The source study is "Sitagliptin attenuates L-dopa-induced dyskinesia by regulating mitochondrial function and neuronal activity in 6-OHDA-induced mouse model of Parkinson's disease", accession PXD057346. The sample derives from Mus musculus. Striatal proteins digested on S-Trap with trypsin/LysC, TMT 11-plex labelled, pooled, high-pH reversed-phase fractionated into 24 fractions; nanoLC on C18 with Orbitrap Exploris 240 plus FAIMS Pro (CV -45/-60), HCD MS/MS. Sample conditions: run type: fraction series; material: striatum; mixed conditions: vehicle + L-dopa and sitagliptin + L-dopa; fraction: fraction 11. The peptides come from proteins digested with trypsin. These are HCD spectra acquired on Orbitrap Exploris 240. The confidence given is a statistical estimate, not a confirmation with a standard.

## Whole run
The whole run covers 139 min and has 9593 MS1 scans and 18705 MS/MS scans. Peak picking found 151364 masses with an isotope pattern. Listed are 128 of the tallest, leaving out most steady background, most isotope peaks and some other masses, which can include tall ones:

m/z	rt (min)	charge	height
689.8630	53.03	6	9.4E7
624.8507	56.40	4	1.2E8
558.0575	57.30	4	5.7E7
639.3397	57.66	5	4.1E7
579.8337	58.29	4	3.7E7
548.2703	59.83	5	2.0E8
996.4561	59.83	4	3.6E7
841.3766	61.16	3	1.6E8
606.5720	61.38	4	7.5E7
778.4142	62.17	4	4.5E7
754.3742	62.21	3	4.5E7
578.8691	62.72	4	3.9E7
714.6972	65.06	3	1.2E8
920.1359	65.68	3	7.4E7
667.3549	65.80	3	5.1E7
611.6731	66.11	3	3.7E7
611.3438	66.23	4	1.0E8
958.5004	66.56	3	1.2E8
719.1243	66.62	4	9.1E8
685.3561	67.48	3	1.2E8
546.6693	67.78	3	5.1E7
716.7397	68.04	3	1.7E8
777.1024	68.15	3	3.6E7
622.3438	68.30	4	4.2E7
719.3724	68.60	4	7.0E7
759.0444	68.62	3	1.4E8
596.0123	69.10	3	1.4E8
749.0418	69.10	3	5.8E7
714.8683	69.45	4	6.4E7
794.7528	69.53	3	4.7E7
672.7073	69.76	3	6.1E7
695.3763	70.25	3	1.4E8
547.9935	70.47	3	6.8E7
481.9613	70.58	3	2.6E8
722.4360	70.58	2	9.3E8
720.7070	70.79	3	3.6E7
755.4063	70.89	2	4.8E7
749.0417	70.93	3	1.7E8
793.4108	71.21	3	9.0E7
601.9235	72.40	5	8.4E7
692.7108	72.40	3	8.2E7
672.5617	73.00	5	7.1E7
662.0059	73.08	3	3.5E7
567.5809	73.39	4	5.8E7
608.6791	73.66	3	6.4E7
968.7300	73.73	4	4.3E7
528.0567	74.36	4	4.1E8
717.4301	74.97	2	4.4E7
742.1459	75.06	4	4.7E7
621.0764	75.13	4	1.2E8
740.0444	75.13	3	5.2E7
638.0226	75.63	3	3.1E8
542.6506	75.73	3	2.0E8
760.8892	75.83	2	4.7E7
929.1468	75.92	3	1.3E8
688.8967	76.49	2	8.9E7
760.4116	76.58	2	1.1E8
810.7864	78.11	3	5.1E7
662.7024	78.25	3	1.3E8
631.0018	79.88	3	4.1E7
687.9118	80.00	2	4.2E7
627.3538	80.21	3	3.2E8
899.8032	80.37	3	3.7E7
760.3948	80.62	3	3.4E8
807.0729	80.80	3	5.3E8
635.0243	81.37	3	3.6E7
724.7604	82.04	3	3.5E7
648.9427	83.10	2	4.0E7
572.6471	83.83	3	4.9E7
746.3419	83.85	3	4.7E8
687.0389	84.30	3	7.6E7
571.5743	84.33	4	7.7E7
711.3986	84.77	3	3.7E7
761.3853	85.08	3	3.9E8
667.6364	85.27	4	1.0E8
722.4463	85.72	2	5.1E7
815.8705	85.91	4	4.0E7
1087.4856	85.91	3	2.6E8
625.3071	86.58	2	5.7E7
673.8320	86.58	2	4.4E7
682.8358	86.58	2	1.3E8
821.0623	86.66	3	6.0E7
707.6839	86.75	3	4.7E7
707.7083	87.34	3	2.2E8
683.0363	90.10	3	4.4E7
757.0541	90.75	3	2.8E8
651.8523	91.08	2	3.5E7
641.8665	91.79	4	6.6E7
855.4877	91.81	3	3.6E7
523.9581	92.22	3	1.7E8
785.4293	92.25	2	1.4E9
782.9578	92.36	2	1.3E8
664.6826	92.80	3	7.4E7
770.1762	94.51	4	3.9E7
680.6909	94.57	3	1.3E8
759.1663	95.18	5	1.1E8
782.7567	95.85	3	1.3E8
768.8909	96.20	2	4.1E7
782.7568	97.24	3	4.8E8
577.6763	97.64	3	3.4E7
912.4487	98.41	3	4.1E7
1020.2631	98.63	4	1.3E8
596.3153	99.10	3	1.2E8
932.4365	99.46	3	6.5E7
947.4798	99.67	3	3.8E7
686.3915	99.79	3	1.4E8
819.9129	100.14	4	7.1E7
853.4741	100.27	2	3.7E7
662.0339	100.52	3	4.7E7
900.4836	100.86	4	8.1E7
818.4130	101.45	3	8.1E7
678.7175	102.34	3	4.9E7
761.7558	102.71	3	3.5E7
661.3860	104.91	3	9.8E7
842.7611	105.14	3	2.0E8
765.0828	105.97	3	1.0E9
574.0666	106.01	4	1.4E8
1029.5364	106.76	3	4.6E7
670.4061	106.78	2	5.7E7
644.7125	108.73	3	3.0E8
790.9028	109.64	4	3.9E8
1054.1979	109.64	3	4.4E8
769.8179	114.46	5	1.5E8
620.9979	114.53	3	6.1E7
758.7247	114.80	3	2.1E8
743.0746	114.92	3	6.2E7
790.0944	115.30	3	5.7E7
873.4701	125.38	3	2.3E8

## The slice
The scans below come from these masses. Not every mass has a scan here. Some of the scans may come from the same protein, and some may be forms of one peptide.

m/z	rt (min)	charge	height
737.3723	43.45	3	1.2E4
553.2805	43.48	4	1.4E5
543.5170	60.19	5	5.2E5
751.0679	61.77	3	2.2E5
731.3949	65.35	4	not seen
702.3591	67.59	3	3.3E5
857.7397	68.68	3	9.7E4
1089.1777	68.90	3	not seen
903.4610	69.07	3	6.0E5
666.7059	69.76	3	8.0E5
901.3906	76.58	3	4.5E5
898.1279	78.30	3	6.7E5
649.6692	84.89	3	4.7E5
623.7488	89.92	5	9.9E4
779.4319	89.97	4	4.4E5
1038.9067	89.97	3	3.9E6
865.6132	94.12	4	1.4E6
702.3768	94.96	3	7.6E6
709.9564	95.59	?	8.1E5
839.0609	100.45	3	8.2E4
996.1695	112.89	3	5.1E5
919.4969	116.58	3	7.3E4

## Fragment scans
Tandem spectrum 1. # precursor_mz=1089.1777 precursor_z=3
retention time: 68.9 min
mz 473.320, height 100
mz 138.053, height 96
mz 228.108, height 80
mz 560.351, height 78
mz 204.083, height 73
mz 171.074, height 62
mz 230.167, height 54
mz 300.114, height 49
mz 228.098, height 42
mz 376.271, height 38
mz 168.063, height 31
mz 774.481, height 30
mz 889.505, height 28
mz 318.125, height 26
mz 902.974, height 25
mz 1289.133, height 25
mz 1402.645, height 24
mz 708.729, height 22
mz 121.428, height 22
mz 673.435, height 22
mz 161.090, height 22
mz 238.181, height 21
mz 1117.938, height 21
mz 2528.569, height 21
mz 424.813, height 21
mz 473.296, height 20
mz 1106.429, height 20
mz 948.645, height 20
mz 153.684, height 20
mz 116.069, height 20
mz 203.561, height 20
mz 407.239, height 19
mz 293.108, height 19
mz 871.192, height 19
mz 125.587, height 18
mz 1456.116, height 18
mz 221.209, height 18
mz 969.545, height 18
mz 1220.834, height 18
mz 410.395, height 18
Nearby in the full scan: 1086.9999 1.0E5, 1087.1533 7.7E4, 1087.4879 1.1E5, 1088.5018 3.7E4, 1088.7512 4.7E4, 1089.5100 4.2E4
Ranked matches: unidentified

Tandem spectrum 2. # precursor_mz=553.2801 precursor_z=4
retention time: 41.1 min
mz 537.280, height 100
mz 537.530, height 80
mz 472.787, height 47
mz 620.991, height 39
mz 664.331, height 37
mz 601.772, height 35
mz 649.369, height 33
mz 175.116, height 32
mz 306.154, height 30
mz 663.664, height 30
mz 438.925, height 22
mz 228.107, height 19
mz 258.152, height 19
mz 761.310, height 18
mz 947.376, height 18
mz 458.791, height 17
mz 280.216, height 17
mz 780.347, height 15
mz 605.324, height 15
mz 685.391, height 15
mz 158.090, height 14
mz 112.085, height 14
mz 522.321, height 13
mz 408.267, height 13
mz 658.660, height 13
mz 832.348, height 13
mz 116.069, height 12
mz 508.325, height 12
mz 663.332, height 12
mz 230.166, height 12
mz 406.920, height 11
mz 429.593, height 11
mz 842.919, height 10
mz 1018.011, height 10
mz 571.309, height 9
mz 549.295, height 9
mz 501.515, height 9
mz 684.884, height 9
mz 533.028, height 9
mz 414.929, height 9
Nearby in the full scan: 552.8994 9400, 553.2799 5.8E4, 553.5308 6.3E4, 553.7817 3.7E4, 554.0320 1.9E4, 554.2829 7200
Ranked matches:
#1 (tmt)-K(tmt)VEEVRDAM(ox)ENEMR	highly likely
From: MICOS complex subunit Mic60 (Immt, Q8CAQ8)
Peaks accounted for: 175.116: y1 | 306.154: y2 | 408.267: b3^2 | 472.787: b4^2 | 522.321: b5^2 | 438.925: b7^3 | 158.090: y1-17 | 761.310: y6-64 | 832.348: y7-64 | 947.376: y8-64 | 649.369: b7-17^2 | 684.884: b8-17^2 | 537.280: precursor-64^4 | 112.085: immonium R-17 | 230.166: intact tag | 537.530: precursor-64^4 13C | 685.391: b8-17^2 13C

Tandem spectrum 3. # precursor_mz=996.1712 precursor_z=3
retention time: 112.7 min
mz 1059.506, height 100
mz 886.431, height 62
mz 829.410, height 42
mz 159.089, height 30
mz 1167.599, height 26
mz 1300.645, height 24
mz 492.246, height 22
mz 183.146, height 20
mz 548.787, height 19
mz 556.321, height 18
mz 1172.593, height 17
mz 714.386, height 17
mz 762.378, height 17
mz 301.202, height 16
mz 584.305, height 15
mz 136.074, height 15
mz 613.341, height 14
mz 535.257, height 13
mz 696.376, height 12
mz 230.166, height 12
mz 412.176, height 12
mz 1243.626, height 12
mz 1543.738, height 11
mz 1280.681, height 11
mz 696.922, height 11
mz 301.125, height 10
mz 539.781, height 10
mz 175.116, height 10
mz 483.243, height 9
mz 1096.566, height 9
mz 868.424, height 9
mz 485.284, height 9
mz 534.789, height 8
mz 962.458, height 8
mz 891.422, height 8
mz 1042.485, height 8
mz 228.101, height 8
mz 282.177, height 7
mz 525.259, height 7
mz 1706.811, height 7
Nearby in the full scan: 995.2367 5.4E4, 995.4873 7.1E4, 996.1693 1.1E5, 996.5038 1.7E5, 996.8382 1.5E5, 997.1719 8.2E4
Ranked matches:
#1 (tmt)-APSAGTDGPLALYGWGALPAENISLC(cam)R	almost certain
From: Protein bassoon (Bsn, O88737)
Peaks accounted for: 175.116: y1 | 535.257: y4 | 762.378: y6 | 891.422: y7 | 962.458: y8 | 1059.506: y9 | 1172.593: y10 | 1243.626: y11 | 1300.645: y12 | 1543.738: y14 | 1706.811: y15 | 301.202: b1 | 485.284: b3 | 556.321: b4 | 613.341: b5 | 714.386: b6 | 829.410: b7 | 886.431: b8 | 1096.566: b10 | 1167.599: b11 | 1280.681: b12 | 1042.485: y9-17 | 696.376: b6-18 | 868.424: b8-18 | 282.177: internal PLA | 301.125: internal GWG | 412.176: internal PAEN | 525.259: internal PAENI | 136.074: immonium Y | 159.089: immonium W | 230.166: intact tag

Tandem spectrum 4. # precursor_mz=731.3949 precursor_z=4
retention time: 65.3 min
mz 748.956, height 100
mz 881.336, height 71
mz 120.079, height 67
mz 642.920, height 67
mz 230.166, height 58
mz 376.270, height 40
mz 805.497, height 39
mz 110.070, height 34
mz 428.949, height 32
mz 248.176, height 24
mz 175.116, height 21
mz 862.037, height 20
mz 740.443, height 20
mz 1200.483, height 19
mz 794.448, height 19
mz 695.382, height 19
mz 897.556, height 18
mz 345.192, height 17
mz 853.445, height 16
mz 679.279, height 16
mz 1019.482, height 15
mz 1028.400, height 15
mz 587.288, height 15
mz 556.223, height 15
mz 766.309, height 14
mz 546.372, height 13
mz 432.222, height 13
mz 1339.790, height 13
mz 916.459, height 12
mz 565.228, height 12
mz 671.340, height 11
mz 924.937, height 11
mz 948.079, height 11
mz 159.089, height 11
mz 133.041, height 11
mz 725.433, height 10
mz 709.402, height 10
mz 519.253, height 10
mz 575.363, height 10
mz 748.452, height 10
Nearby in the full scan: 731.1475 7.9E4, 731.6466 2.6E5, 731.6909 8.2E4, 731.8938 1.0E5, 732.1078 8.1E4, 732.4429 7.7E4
Ranked matches:
#1 (tmt)-SDSC(cam)SDFTAILPDK(tmt)PNRALK(tmt)	almost certain
From: Regulator of G-protein signaling 8 (Rgs8, Q8BXT1)
Peaks accounted for: 376.270: y1 | 642.920: y7^2 | 428.949: y7^3 | 748.956: y9^2 | 805.497: y10^2 | 862.037: y11^2 | 897.556: y12^2 | 948.079: y13^2 | 432.222: b2 | 519.253: b3 | 679.279: b4 | 766.309: b5 | 881.336: b6 | 1028.400: b7 | 1200.483: b9 | 740.443: y9-17^2 | 120.079: immonium F | 133.041: immonium C(cam) | 230.166: intact tag

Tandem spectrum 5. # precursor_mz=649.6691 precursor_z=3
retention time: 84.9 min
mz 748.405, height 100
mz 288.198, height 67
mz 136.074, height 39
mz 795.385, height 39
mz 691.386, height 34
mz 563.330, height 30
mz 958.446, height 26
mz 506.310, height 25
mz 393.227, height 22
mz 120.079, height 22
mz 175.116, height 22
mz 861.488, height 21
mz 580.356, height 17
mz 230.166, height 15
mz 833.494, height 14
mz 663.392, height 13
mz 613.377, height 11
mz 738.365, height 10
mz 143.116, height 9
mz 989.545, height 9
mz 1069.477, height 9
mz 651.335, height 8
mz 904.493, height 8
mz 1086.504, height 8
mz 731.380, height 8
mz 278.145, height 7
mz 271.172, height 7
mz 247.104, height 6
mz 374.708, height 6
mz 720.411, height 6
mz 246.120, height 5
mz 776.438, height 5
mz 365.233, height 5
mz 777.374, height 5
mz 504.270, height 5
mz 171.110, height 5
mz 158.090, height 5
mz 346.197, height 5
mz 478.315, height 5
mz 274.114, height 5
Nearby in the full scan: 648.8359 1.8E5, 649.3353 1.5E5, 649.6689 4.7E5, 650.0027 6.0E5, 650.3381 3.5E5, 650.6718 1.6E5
Ranked matches:
#1 (tmt)-YLGQGLQYGSFTDLR	almost certain
From: Protein bassoon (Bsn, O88737)
Peaks accounted for: 175.116: y1 | 288.198: y2 | 504.270: y4 | 651.335: y5 | 738.365: y6 | 795.385: y7 | 958.446: y8 | 1086.504: y9 | 393.227: b1 | 506.310: b2 | 563.330: b3 | 691.386: b4 | 748.405: b5 | 861.488: b6 | 989.545: b7 | 158.090: y1-17 | 271.172: y2-17 | 777.374: y7-18 | 1069.477: y9-17 | 731.380: b5-17 | 365.233: a1 | 478.315: a2 | 663.392: a4 | 720.411: a5 | 833.494: a6 | 143.116: internal LG-28 | 171.110: internal LG | 120.079: immonium F | 136.074: immonium Y | 230.166: intact tag

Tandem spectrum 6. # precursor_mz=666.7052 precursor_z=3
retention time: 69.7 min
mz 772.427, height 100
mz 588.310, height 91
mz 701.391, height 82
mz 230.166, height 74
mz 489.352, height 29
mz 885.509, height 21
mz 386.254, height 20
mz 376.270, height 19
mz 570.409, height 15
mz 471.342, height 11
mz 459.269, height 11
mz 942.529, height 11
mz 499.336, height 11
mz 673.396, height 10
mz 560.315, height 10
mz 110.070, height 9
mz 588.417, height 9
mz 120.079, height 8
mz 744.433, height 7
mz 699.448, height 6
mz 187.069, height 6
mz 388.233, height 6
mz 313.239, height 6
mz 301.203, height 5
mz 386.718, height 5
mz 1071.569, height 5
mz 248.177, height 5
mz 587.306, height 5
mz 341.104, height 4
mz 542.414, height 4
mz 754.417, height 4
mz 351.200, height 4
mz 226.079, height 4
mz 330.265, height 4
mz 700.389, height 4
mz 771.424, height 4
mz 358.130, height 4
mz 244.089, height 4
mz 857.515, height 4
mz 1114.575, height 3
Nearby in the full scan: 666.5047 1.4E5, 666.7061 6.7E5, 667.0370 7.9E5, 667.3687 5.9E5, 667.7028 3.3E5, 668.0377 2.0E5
Ranked matches:
#1 (tmt)-ASAELALGENNE(-h2o)VLK(tmt)	highly likely
From: Aspartate aminotransferase, mitochondrial (Got2, P05202)
Peaks accounted for: 376.270: y1 | 489.352: y2 | 588.417: y3 | 699.448: y4 | 301.203: b1 | 388.233: b2 | 459.269: b3 | 588.310: b4 | 701.391: b5 | 772.427: b6 | 885.509: b7 | 942.529: b8 | 1071.569: b9 | 471.342: y2-18 | 570.409: y3-18 | 754.417: b6-18 | 560.315: a4 | 673.396: a5 | 744.433: a6 | 857.515: a7 | 187.069: internal GE | 226.079: internal NE(-h2o) | 244.089: internal EN | 358.130: internal ENN | 230.166: intact tag

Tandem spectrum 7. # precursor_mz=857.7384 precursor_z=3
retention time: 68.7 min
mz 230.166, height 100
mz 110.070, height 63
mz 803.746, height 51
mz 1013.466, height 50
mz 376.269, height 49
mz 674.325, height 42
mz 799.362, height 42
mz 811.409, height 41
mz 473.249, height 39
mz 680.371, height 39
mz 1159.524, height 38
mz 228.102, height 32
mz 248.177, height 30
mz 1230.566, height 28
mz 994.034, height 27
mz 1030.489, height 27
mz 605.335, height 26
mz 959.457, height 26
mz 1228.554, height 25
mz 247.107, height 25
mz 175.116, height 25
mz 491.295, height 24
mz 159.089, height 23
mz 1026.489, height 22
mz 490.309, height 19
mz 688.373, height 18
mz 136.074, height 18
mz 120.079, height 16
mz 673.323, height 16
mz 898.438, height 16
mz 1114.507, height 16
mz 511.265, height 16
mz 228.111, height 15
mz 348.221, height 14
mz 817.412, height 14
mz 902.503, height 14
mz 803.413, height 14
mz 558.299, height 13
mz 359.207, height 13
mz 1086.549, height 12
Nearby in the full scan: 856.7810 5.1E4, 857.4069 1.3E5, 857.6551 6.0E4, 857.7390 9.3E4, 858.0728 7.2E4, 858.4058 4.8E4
Ranked matches:
#1 (tmt)-LYSSMSDTNLAEAGLN(deam)YHAQR	almost certain
From: Protein bassoon (Bsn, O88737)
Peaks accounted for: 175.116: y1 | 511.265: y4 | 674.325: y5 | 959.457: y8 | 1030.489: y9 | 1159.524: y10 | 1230.566: y11 | 680.371: b4 | 811.409: b5 | 898.438: b6 | 1013.466: b7 | 1114.507: b8 | 1228.554: b9 | 110.070: immonium H | 136.074: immonium Y | 230.166: intact tag

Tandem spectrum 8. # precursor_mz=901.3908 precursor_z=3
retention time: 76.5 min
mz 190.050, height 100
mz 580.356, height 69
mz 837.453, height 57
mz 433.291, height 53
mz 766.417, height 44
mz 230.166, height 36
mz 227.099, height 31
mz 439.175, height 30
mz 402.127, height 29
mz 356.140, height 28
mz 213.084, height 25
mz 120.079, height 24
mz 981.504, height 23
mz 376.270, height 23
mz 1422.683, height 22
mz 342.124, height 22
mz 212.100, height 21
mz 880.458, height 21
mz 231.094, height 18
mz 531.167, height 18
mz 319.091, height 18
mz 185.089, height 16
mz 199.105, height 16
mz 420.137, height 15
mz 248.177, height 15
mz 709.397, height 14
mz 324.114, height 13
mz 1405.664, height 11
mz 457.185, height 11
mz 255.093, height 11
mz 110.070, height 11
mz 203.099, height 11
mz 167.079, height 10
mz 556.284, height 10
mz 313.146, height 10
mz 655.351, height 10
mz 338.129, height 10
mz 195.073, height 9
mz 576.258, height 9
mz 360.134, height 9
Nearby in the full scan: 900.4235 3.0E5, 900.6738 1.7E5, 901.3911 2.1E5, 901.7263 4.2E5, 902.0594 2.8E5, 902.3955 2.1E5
Ranked matches:
#1 (ac)-M(ox)ETEQPEETFPNTETNGEFGK(tmt)	almost certain
From: Heterogeneous nuclear ribonucleoprotein K (Hnrnpk, P61979)
Peaks accounted for: 376.270: y1 | 433.291: y2 | 580.356: y3 | 709.397: y4 | 766.417: y5 | 880.458: y6 | 981.504: y7 | 1422.683: y11 | 190.050: b1 | 319.091: b2 | 420.137: b3 | 1405.664: y11-17 | 255.093: b2-64 | 356.140: b3-64 | 402.127: b3-18 | 531.167: b4-18 | 199.105: internal PE-28 | 203.099: internal ET-28 | 212.100: internal PN | 213.084: internal ET-18 | 227.099: internal PE | 231.094: internal ET | 313.146: internal PNT | 342.124: internal ETE-18 | 360.134: internal ETE | 457.185: internal PEET | 120.079: immonium F | 230.166: intact tag

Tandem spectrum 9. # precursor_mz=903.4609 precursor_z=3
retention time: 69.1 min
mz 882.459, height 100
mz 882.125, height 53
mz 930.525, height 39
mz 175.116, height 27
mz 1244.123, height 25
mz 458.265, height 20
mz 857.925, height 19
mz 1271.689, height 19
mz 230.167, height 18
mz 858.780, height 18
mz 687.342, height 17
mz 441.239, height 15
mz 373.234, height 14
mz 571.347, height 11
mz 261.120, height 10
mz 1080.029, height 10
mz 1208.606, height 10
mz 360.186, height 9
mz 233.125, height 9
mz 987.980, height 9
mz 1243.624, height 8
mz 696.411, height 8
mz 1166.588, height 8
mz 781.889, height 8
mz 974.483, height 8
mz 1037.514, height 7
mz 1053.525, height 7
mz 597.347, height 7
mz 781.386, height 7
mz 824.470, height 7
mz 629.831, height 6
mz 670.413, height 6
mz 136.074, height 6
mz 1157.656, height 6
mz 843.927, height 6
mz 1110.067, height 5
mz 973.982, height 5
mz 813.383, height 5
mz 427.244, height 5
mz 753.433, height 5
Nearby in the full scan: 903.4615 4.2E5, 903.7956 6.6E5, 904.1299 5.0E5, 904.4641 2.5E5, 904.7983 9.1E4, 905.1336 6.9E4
Ranked matches:
#1 (tmt)-M(ox)NLGVGAYRDDNGK(ac)PYVLPSVR	about even
From: Aspartate aminotransferase, mitochondrial (Got2, P05202), if the peptide is right
Peaks accounted for: 175.116: y1 | 458.265: y4 | 571.347: y5 | 670.413: y6 | 930.525: y8 | 1157.656: y10 | 1271.689: y11 | 1166.588: y21^2 | 441.239: y4-17 | 427.244: b2-64 | 597.347: b4-64 | 696.411: b5-64 | 753.433: b6-64 | 824.470: b7-64 | 882.125: precursor-64^3 | 360.186: internal PYV | 136.074: immonium Y | 230.167: intact tag | 882.459: precursor-64^3 13C

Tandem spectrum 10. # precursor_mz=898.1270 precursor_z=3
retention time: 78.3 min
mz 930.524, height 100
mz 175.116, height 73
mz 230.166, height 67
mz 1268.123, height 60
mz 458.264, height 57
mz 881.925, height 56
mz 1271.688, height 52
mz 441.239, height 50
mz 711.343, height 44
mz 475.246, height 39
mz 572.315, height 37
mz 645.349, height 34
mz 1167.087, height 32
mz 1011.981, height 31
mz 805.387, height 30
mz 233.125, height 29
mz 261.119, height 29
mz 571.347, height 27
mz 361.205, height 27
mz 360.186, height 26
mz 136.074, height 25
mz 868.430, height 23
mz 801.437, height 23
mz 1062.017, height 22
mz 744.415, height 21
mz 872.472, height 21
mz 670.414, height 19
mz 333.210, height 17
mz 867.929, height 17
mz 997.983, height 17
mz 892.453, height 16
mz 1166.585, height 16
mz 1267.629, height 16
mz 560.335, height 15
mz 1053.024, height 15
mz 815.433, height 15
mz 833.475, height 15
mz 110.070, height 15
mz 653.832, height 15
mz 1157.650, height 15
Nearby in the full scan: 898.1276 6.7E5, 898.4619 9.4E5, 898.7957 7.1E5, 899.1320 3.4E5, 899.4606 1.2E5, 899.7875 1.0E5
Ranked matches:
#1 (tmt)-MNLGVGAYRDDNGK(ac)PYVLPSVR	highly likely
From: Aspartate aminotransferase, mitochondrial (Got2, P05202)
Peaks accounted for: 175.116: y1 | 458.264: y4 | 571.347: y5 | 670.414: y6 | 833.475: y7 | 930.524: y8 | 1157.650: y10 | 1271.688: y11 | 1053.024: y19^2 | 361.205: b1 | 475.246: b2 | 645.349: b4 | 744.415: b5 | 801.437: b6 | 872.472: b7 | 653.832: b10^2 | 711.343: b11^2 | 881.925: b14^2 | 1011.981: b16^2 | 1166.585: b19^2 | 441.239: y4-17 | 333.210: a1 | 560.335: a3 | 892.453: precursor-17^3 | 233.125: internal PY-28 | 261.119: internal PY | 360.186: internal PYV | 136.074: immonium Y | 230.166: intact tag | 1167.087: b19^2 13C

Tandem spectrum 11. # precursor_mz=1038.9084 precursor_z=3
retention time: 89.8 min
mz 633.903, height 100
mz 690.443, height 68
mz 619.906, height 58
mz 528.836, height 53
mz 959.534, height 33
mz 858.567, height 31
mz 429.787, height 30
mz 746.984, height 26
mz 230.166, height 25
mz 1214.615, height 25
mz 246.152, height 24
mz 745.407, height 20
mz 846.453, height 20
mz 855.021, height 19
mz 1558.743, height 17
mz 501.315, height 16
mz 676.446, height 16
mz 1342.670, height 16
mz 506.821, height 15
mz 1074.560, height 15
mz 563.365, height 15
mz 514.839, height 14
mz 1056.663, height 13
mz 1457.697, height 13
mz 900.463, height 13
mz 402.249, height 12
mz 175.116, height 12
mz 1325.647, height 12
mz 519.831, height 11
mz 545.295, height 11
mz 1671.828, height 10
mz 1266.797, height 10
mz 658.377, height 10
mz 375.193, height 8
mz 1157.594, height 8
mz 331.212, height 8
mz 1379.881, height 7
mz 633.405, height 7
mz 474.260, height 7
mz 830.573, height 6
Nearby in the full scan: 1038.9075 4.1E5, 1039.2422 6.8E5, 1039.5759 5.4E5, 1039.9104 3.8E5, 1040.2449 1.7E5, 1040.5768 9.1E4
Ranked matches:
#1 (tmt)-TAVK(tmt)PTPIILTDQGM(ox)DLTSLAVEAR	almost certain
From: Protein bassoon (Bsn, O88737)
Peaks accounted for: 175.116: y1 | 246.152: y2 | 375.193: y3 | 474.260: y4 | 545.295: y5 | 658.377: y6 | 745.407: y7 | 846.453: y8 | 959.534: y9 | 1074.560: y10 | 331.212: b1 | 402.249: b2 | 501.315: b3 | 858.567: b4 | 429.787: b4^2 | 1056.663: b6 | 528.836: b6^2 | 1266.797: b8 | 633.903: b8^2 | 1379.881: b9 | 690.443: b9^2 | 746.984: b10^2 | 855.021: b12^2 | 1157.594: y11-64 | 1214.615: y12-64 | 1342.670: y13-64 | 1457.697: y14-64 | 1558.743: y15-64 | 1671.828: y16-64 | 519.831: b6-18^2 | 830.573: a4 | 230.166: intact tag

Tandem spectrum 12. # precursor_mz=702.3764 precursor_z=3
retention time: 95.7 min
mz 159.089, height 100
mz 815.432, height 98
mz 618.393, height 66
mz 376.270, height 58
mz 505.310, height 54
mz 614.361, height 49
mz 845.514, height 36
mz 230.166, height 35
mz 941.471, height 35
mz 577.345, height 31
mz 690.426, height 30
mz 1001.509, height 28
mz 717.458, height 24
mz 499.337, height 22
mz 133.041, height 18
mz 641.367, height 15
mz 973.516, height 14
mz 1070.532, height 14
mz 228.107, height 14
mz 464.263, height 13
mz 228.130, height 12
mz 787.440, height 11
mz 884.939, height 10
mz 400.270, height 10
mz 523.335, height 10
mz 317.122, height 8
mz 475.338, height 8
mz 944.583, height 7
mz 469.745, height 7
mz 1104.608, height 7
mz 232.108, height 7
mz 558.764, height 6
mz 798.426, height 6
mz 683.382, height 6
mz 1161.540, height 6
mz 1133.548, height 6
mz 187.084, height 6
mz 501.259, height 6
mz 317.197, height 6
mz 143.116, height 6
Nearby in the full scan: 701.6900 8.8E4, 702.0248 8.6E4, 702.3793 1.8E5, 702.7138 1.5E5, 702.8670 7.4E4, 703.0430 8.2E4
Ranked matches:
#1 (tmt)-GLVDSNWC(cam)VGAVLEK(tmt)	almost certain
From: Mitochondrial import receptor subunit TOM40B (Tomm40l, Q9CZR3)
Peaks accounted for: 376.270: y1 | 505.310: y2 | 618.393: y3 | 717.458: y4 | 845.514: y6 | 944.583: y7 | 1104.608: y8 | 400.270: b2 | 499.337: b3 | 614.361: b4 | 815.432: b6 | 1001.509: b7 | 1161.540: b8 | 683.382: b5-18 | 787.440: a6 | 973.516: a7 | 1133.548: a8 | 228.130: internal VGA | 317.122: internal C(cam)VG | 133.041: immonium C(cam) | 159.089: immonium W | 230.166: intact tag

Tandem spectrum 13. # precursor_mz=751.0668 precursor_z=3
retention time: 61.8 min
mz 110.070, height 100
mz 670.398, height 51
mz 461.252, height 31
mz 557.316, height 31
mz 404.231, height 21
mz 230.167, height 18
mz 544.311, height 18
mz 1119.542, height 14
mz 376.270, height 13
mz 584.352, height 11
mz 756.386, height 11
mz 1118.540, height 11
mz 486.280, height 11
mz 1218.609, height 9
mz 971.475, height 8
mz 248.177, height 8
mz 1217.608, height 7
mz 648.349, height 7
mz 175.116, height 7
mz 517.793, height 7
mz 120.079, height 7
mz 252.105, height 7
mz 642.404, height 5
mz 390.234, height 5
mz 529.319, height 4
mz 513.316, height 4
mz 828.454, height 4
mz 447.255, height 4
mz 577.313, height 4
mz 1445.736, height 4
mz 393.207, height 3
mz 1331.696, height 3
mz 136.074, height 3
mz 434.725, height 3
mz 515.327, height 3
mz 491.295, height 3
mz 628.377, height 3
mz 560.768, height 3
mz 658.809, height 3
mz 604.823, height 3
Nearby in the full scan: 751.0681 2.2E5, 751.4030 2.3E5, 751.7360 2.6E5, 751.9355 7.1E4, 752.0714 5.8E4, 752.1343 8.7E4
Ranked matches:
#1 (tmt)-ANAALHNIVFSQPDQGLAR	almost certain
From: Adenomatous polyposis coli protein 2 (Apc2, Q9Z1K7)
Peaks accounted for: 175.116: y1 | 544.311: y5 | 756.386: y7 | 971.475: y9 | 1118.540: y10 | 1217.608: y11 | 486.280: b3 | 557.316: b4 | 670.398: b5 | 404.231: b6^2 | 461.252: b7^2 | 517.793: b8^2 | 529.319: a4 | 642.404: a5 | 252.105: internal HN | 447.255: internal IVFS | 110.070: immonium H | 120.079: immonium F | 230.167: intact tag | 1119.542: y10 13C | 1218.609: y11 13C

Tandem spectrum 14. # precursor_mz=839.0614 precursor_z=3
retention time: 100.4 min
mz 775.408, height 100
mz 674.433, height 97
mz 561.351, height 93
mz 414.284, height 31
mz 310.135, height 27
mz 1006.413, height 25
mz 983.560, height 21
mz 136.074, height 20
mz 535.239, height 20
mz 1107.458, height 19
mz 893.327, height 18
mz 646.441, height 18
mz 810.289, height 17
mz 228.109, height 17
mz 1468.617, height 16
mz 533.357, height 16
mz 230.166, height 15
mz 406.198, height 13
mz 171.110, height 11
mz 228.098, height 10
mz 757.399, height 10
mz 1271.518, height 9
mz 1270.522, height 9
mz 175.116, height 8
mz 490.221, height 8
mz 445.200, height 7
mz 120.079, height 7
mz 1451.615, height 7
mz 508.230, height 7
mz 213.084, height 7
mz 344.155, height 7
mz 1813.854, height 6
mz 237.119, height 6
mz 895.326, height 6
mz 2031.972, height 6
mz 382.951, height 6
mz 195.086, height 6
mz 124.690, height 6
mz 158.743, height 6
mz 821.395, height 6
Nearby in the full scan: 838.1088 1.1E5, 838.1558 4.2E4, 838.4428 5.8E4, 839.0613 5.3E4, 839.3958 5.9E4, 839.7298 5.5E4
Ranked matches:
#1 (tmt)-LAFLPPDPTYTLM(ox)C(cam)DESGSR	highly likely
From: Alpha/beta hydrolase domain-containing protein 17B (Abhd17b, Q7M759)
Peaks accounted for: 175.116: y1 | 406.198: y4 | 535.239: y5 | 810.289: y7 | 414.284: b2 | 561.351: b3 | 674.433: b4 | 983.560: b7 | 893.327: y8-64 | 1006.413: y9-64 | 1107.458: y10-64 | 1270.522: y11-64 | 1468.617: y13-64 | 533.357: a3 | 646.441: a4 | 213.084: internal PD | 310.135: internal PPD | 508.230: internal PPDPT | 120.079: immonium F | 136.074: immonium Y | 230.166: intact tag | 1271.518: y11-64 13C

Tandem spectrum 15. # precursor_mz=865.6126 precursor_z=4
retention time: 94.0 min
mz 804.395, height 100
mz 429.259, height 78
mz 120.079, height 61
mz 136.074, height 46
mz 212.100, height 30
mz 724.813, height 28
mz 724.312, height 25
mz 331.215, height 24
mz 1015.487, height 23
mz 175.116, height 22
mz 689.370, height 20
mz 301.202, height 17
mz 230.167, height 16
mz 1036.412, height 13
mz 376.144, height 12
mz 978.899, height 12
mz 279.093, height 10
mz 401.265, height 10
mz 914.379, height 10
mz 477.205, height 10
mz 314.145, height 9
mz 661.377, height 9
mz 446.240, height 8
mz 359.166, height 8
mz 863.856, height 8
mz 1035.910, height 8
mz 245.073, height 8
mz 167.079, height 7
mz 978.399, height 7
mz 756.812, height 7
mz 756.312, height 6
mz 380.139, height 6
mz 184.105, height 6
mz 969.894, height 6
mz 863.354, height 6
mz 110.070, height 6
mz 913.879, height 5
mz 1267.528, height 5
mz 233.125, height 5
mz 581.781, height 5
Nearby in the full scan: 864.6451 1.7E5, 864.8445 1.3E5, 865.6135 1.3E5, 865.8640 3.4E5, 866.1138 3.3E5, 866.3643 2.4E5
Ranked matches:
#1 (tmt)-AQPYDPNFYDETYDYGGFTMM(ox)FDDRR	about even
#2 (tmt)-AQPYDPNFYDETYDYGGFTM(ox)MFDDRR	about even
These differ only in where the modification sits.
From: Heterogeneous nuclear ribonucleoprotein K (Hnrnpk, P61979)
Peaks accounted for, assuming the first: 175.116: y1 | 331.215: y2 | 446.240: y3 | 756.312: y12^2 | 301.202: b1 | 429.259: b2 | 689.370: b4 | 804.395: b5 | 1015.487: b7 | 724.312: y12-64^2 | 401.265: a2 | 661.377: a4 | 184.105: internal PN-28 | 212.100: internal PN | 245.073: internal DE | 279.093: internal YD | 359.166: internal PNF | 376.144: internal PYD | 380.139: internal TYD | 120.079: immonium F | 136.074: immonium Y | 230.167: intact tag | 724.813: y12-64^2 13C | 756.812: y12^2 13C

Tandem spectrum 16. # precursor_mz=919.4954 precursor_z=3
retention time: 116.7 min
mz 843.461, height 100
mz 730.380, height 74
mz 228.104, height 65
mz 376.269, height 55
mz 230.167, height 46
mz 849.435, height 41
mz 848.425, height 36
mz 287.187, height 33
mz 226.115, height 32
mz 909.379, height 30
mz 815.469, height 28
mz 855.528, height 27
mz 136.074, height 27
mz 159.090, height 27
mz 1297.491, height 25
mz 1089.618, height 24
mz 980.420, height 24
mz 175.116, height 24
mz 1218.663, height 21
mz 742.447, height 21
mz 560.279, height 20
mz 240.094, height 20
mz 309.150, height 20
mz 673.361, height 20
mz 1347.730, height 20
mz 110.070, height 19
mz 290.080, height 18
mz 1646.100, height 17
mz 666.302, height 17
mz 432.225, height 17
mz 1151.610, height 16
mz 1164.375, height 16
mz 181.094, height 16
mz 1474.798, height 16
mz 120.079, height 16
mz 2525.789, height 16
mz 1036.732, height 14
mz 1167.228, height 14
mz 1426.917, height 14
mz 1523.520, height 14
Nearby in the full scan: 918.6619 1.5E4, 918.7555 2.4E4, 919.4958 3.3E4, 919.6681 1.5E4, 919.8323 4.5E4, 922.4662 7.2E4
Ranked matches:
#1 (tmt)-SDQLGLPQTLQQEFSLINVQIR	highly likely
From: GATOR2 complex protein WDR59 (Wdr59, Q8C0M0)
Peaks accounted for: 175.116: y1 | 742.447: y6 | 855.528: y7 | 1089.618: y9 | 1218.663: y10 | 432.225: b2 | 560.279: b3 | 673.361: b4 | 730.380: b5 | 843.461: b6 | 1151.610: b9-18 | 815.469: a6 | 120.079: immonium F | 230.167: intact tag

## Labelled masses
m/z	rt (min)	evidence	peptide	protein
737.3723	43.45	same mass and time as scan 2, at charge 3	(tmt)-K(tmt)VEEVRDAM(ox)ENEMR	Immt
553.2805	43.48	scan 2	(tmt)-K(tmt)VEEVRDAM(ox)ENEMR	Immt
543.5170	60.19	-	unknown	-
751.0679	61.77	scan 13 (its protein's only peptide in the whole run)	(tmt)-ANAALHNIVFSQPDQGLAR	Apc2 (rests on one peptide)
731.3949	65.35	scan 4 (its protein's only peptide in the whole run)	(tmt)-SDSC(cam)SDFTAILPDK(tmt)PNRALK(tmt)	Rgs8 (rests on one peptide)
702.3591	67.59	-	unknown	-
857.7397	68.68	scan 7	(tmt)-LYSSMSDTNLAEAGLN(deam)YHAQR	Bsn
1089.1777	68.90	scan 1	unknown	-
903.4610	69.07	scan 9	(tmt)-M(ox)NLGVGAYRDDNGK(ac)PYVLPSVR (only a guess)	Got2, if the peptide is right
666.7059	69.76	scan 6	(tmt)-ASAELALGENNE(-h2o)VLK(tmt)	Got2
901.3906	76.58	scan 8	(ac)-M(ox)ETEQPEETFPNTETNGEFGK(tmt)	Hnrnpk
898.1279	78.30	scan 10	(tmt)-MNLGVGAYRDDNGK(ac)PYVLPSVR	Got2
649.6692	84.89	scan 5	(tmt)-YLGQGLQYGSFTDLR	Bsn
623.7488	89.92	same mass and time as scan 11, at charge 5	(tmt)-TAVK(tmt)PTPIILTDQGM(ox)DLTSLAVEAR	Bsn
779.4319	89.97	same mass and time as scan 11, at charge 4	(tmt)-TAVK(tmt)PTPIILTDQGM(ox)DLTSLAVEAR	Bsn
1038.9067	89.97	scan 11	(tmt)-TAVK(tmt)PTPIILTDQGM(ox)DLTSLAVEAR	Bsn
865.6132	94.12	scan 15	(tmt)-AQPYDPNFYDETYDYGGFTMM(ox)FDDRR (site uncertain)	Hnrnpk
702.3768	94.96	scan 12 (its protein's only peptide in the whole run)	(tmt)-GLVDSNWC(cam)VGAVLEK(tmt)	Tomm40l (rests on one peptide)
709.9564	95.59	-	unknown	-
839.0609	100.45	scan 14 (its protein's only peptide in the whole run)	(tmt)-LAFLPPDPTYTLM(ox)C(cam)DESGSR	Abhd17b (rests on one peptide)
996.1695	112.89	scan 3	(tmt)-APSAGTDGPLALYGWGALPAENISLC(cam)R	Bsn
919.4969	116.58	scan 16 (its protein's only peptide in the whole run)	(tmt)-SDQLGLPQTLQQEFSLINVQIR	Wdr59 (rests on one peptide)

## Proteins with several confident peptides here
- Scans 3, 5, 7 and 11: 4 peptides of Protein bassoon (Bsn, O88737). These scans cover residues 1621-1647, 1673-1697, 1985-2005 and 2037-2051 of its 3942 residues.
- Scans 6 and 10: 2 peptides of Aspartate aminotransferase, mitochondrial (Got2, P05202). These scans cover residues 60-81 and 108-122 of its 430 residues. Scan 9 may belong here too.
- Scans 8 and 15: 2 peptides of Heterogeneous nuclear ribonucleoprotein K (Hnrnpk, P61979). These scans cover residues 1-21 and 222-247 of its 463 residues.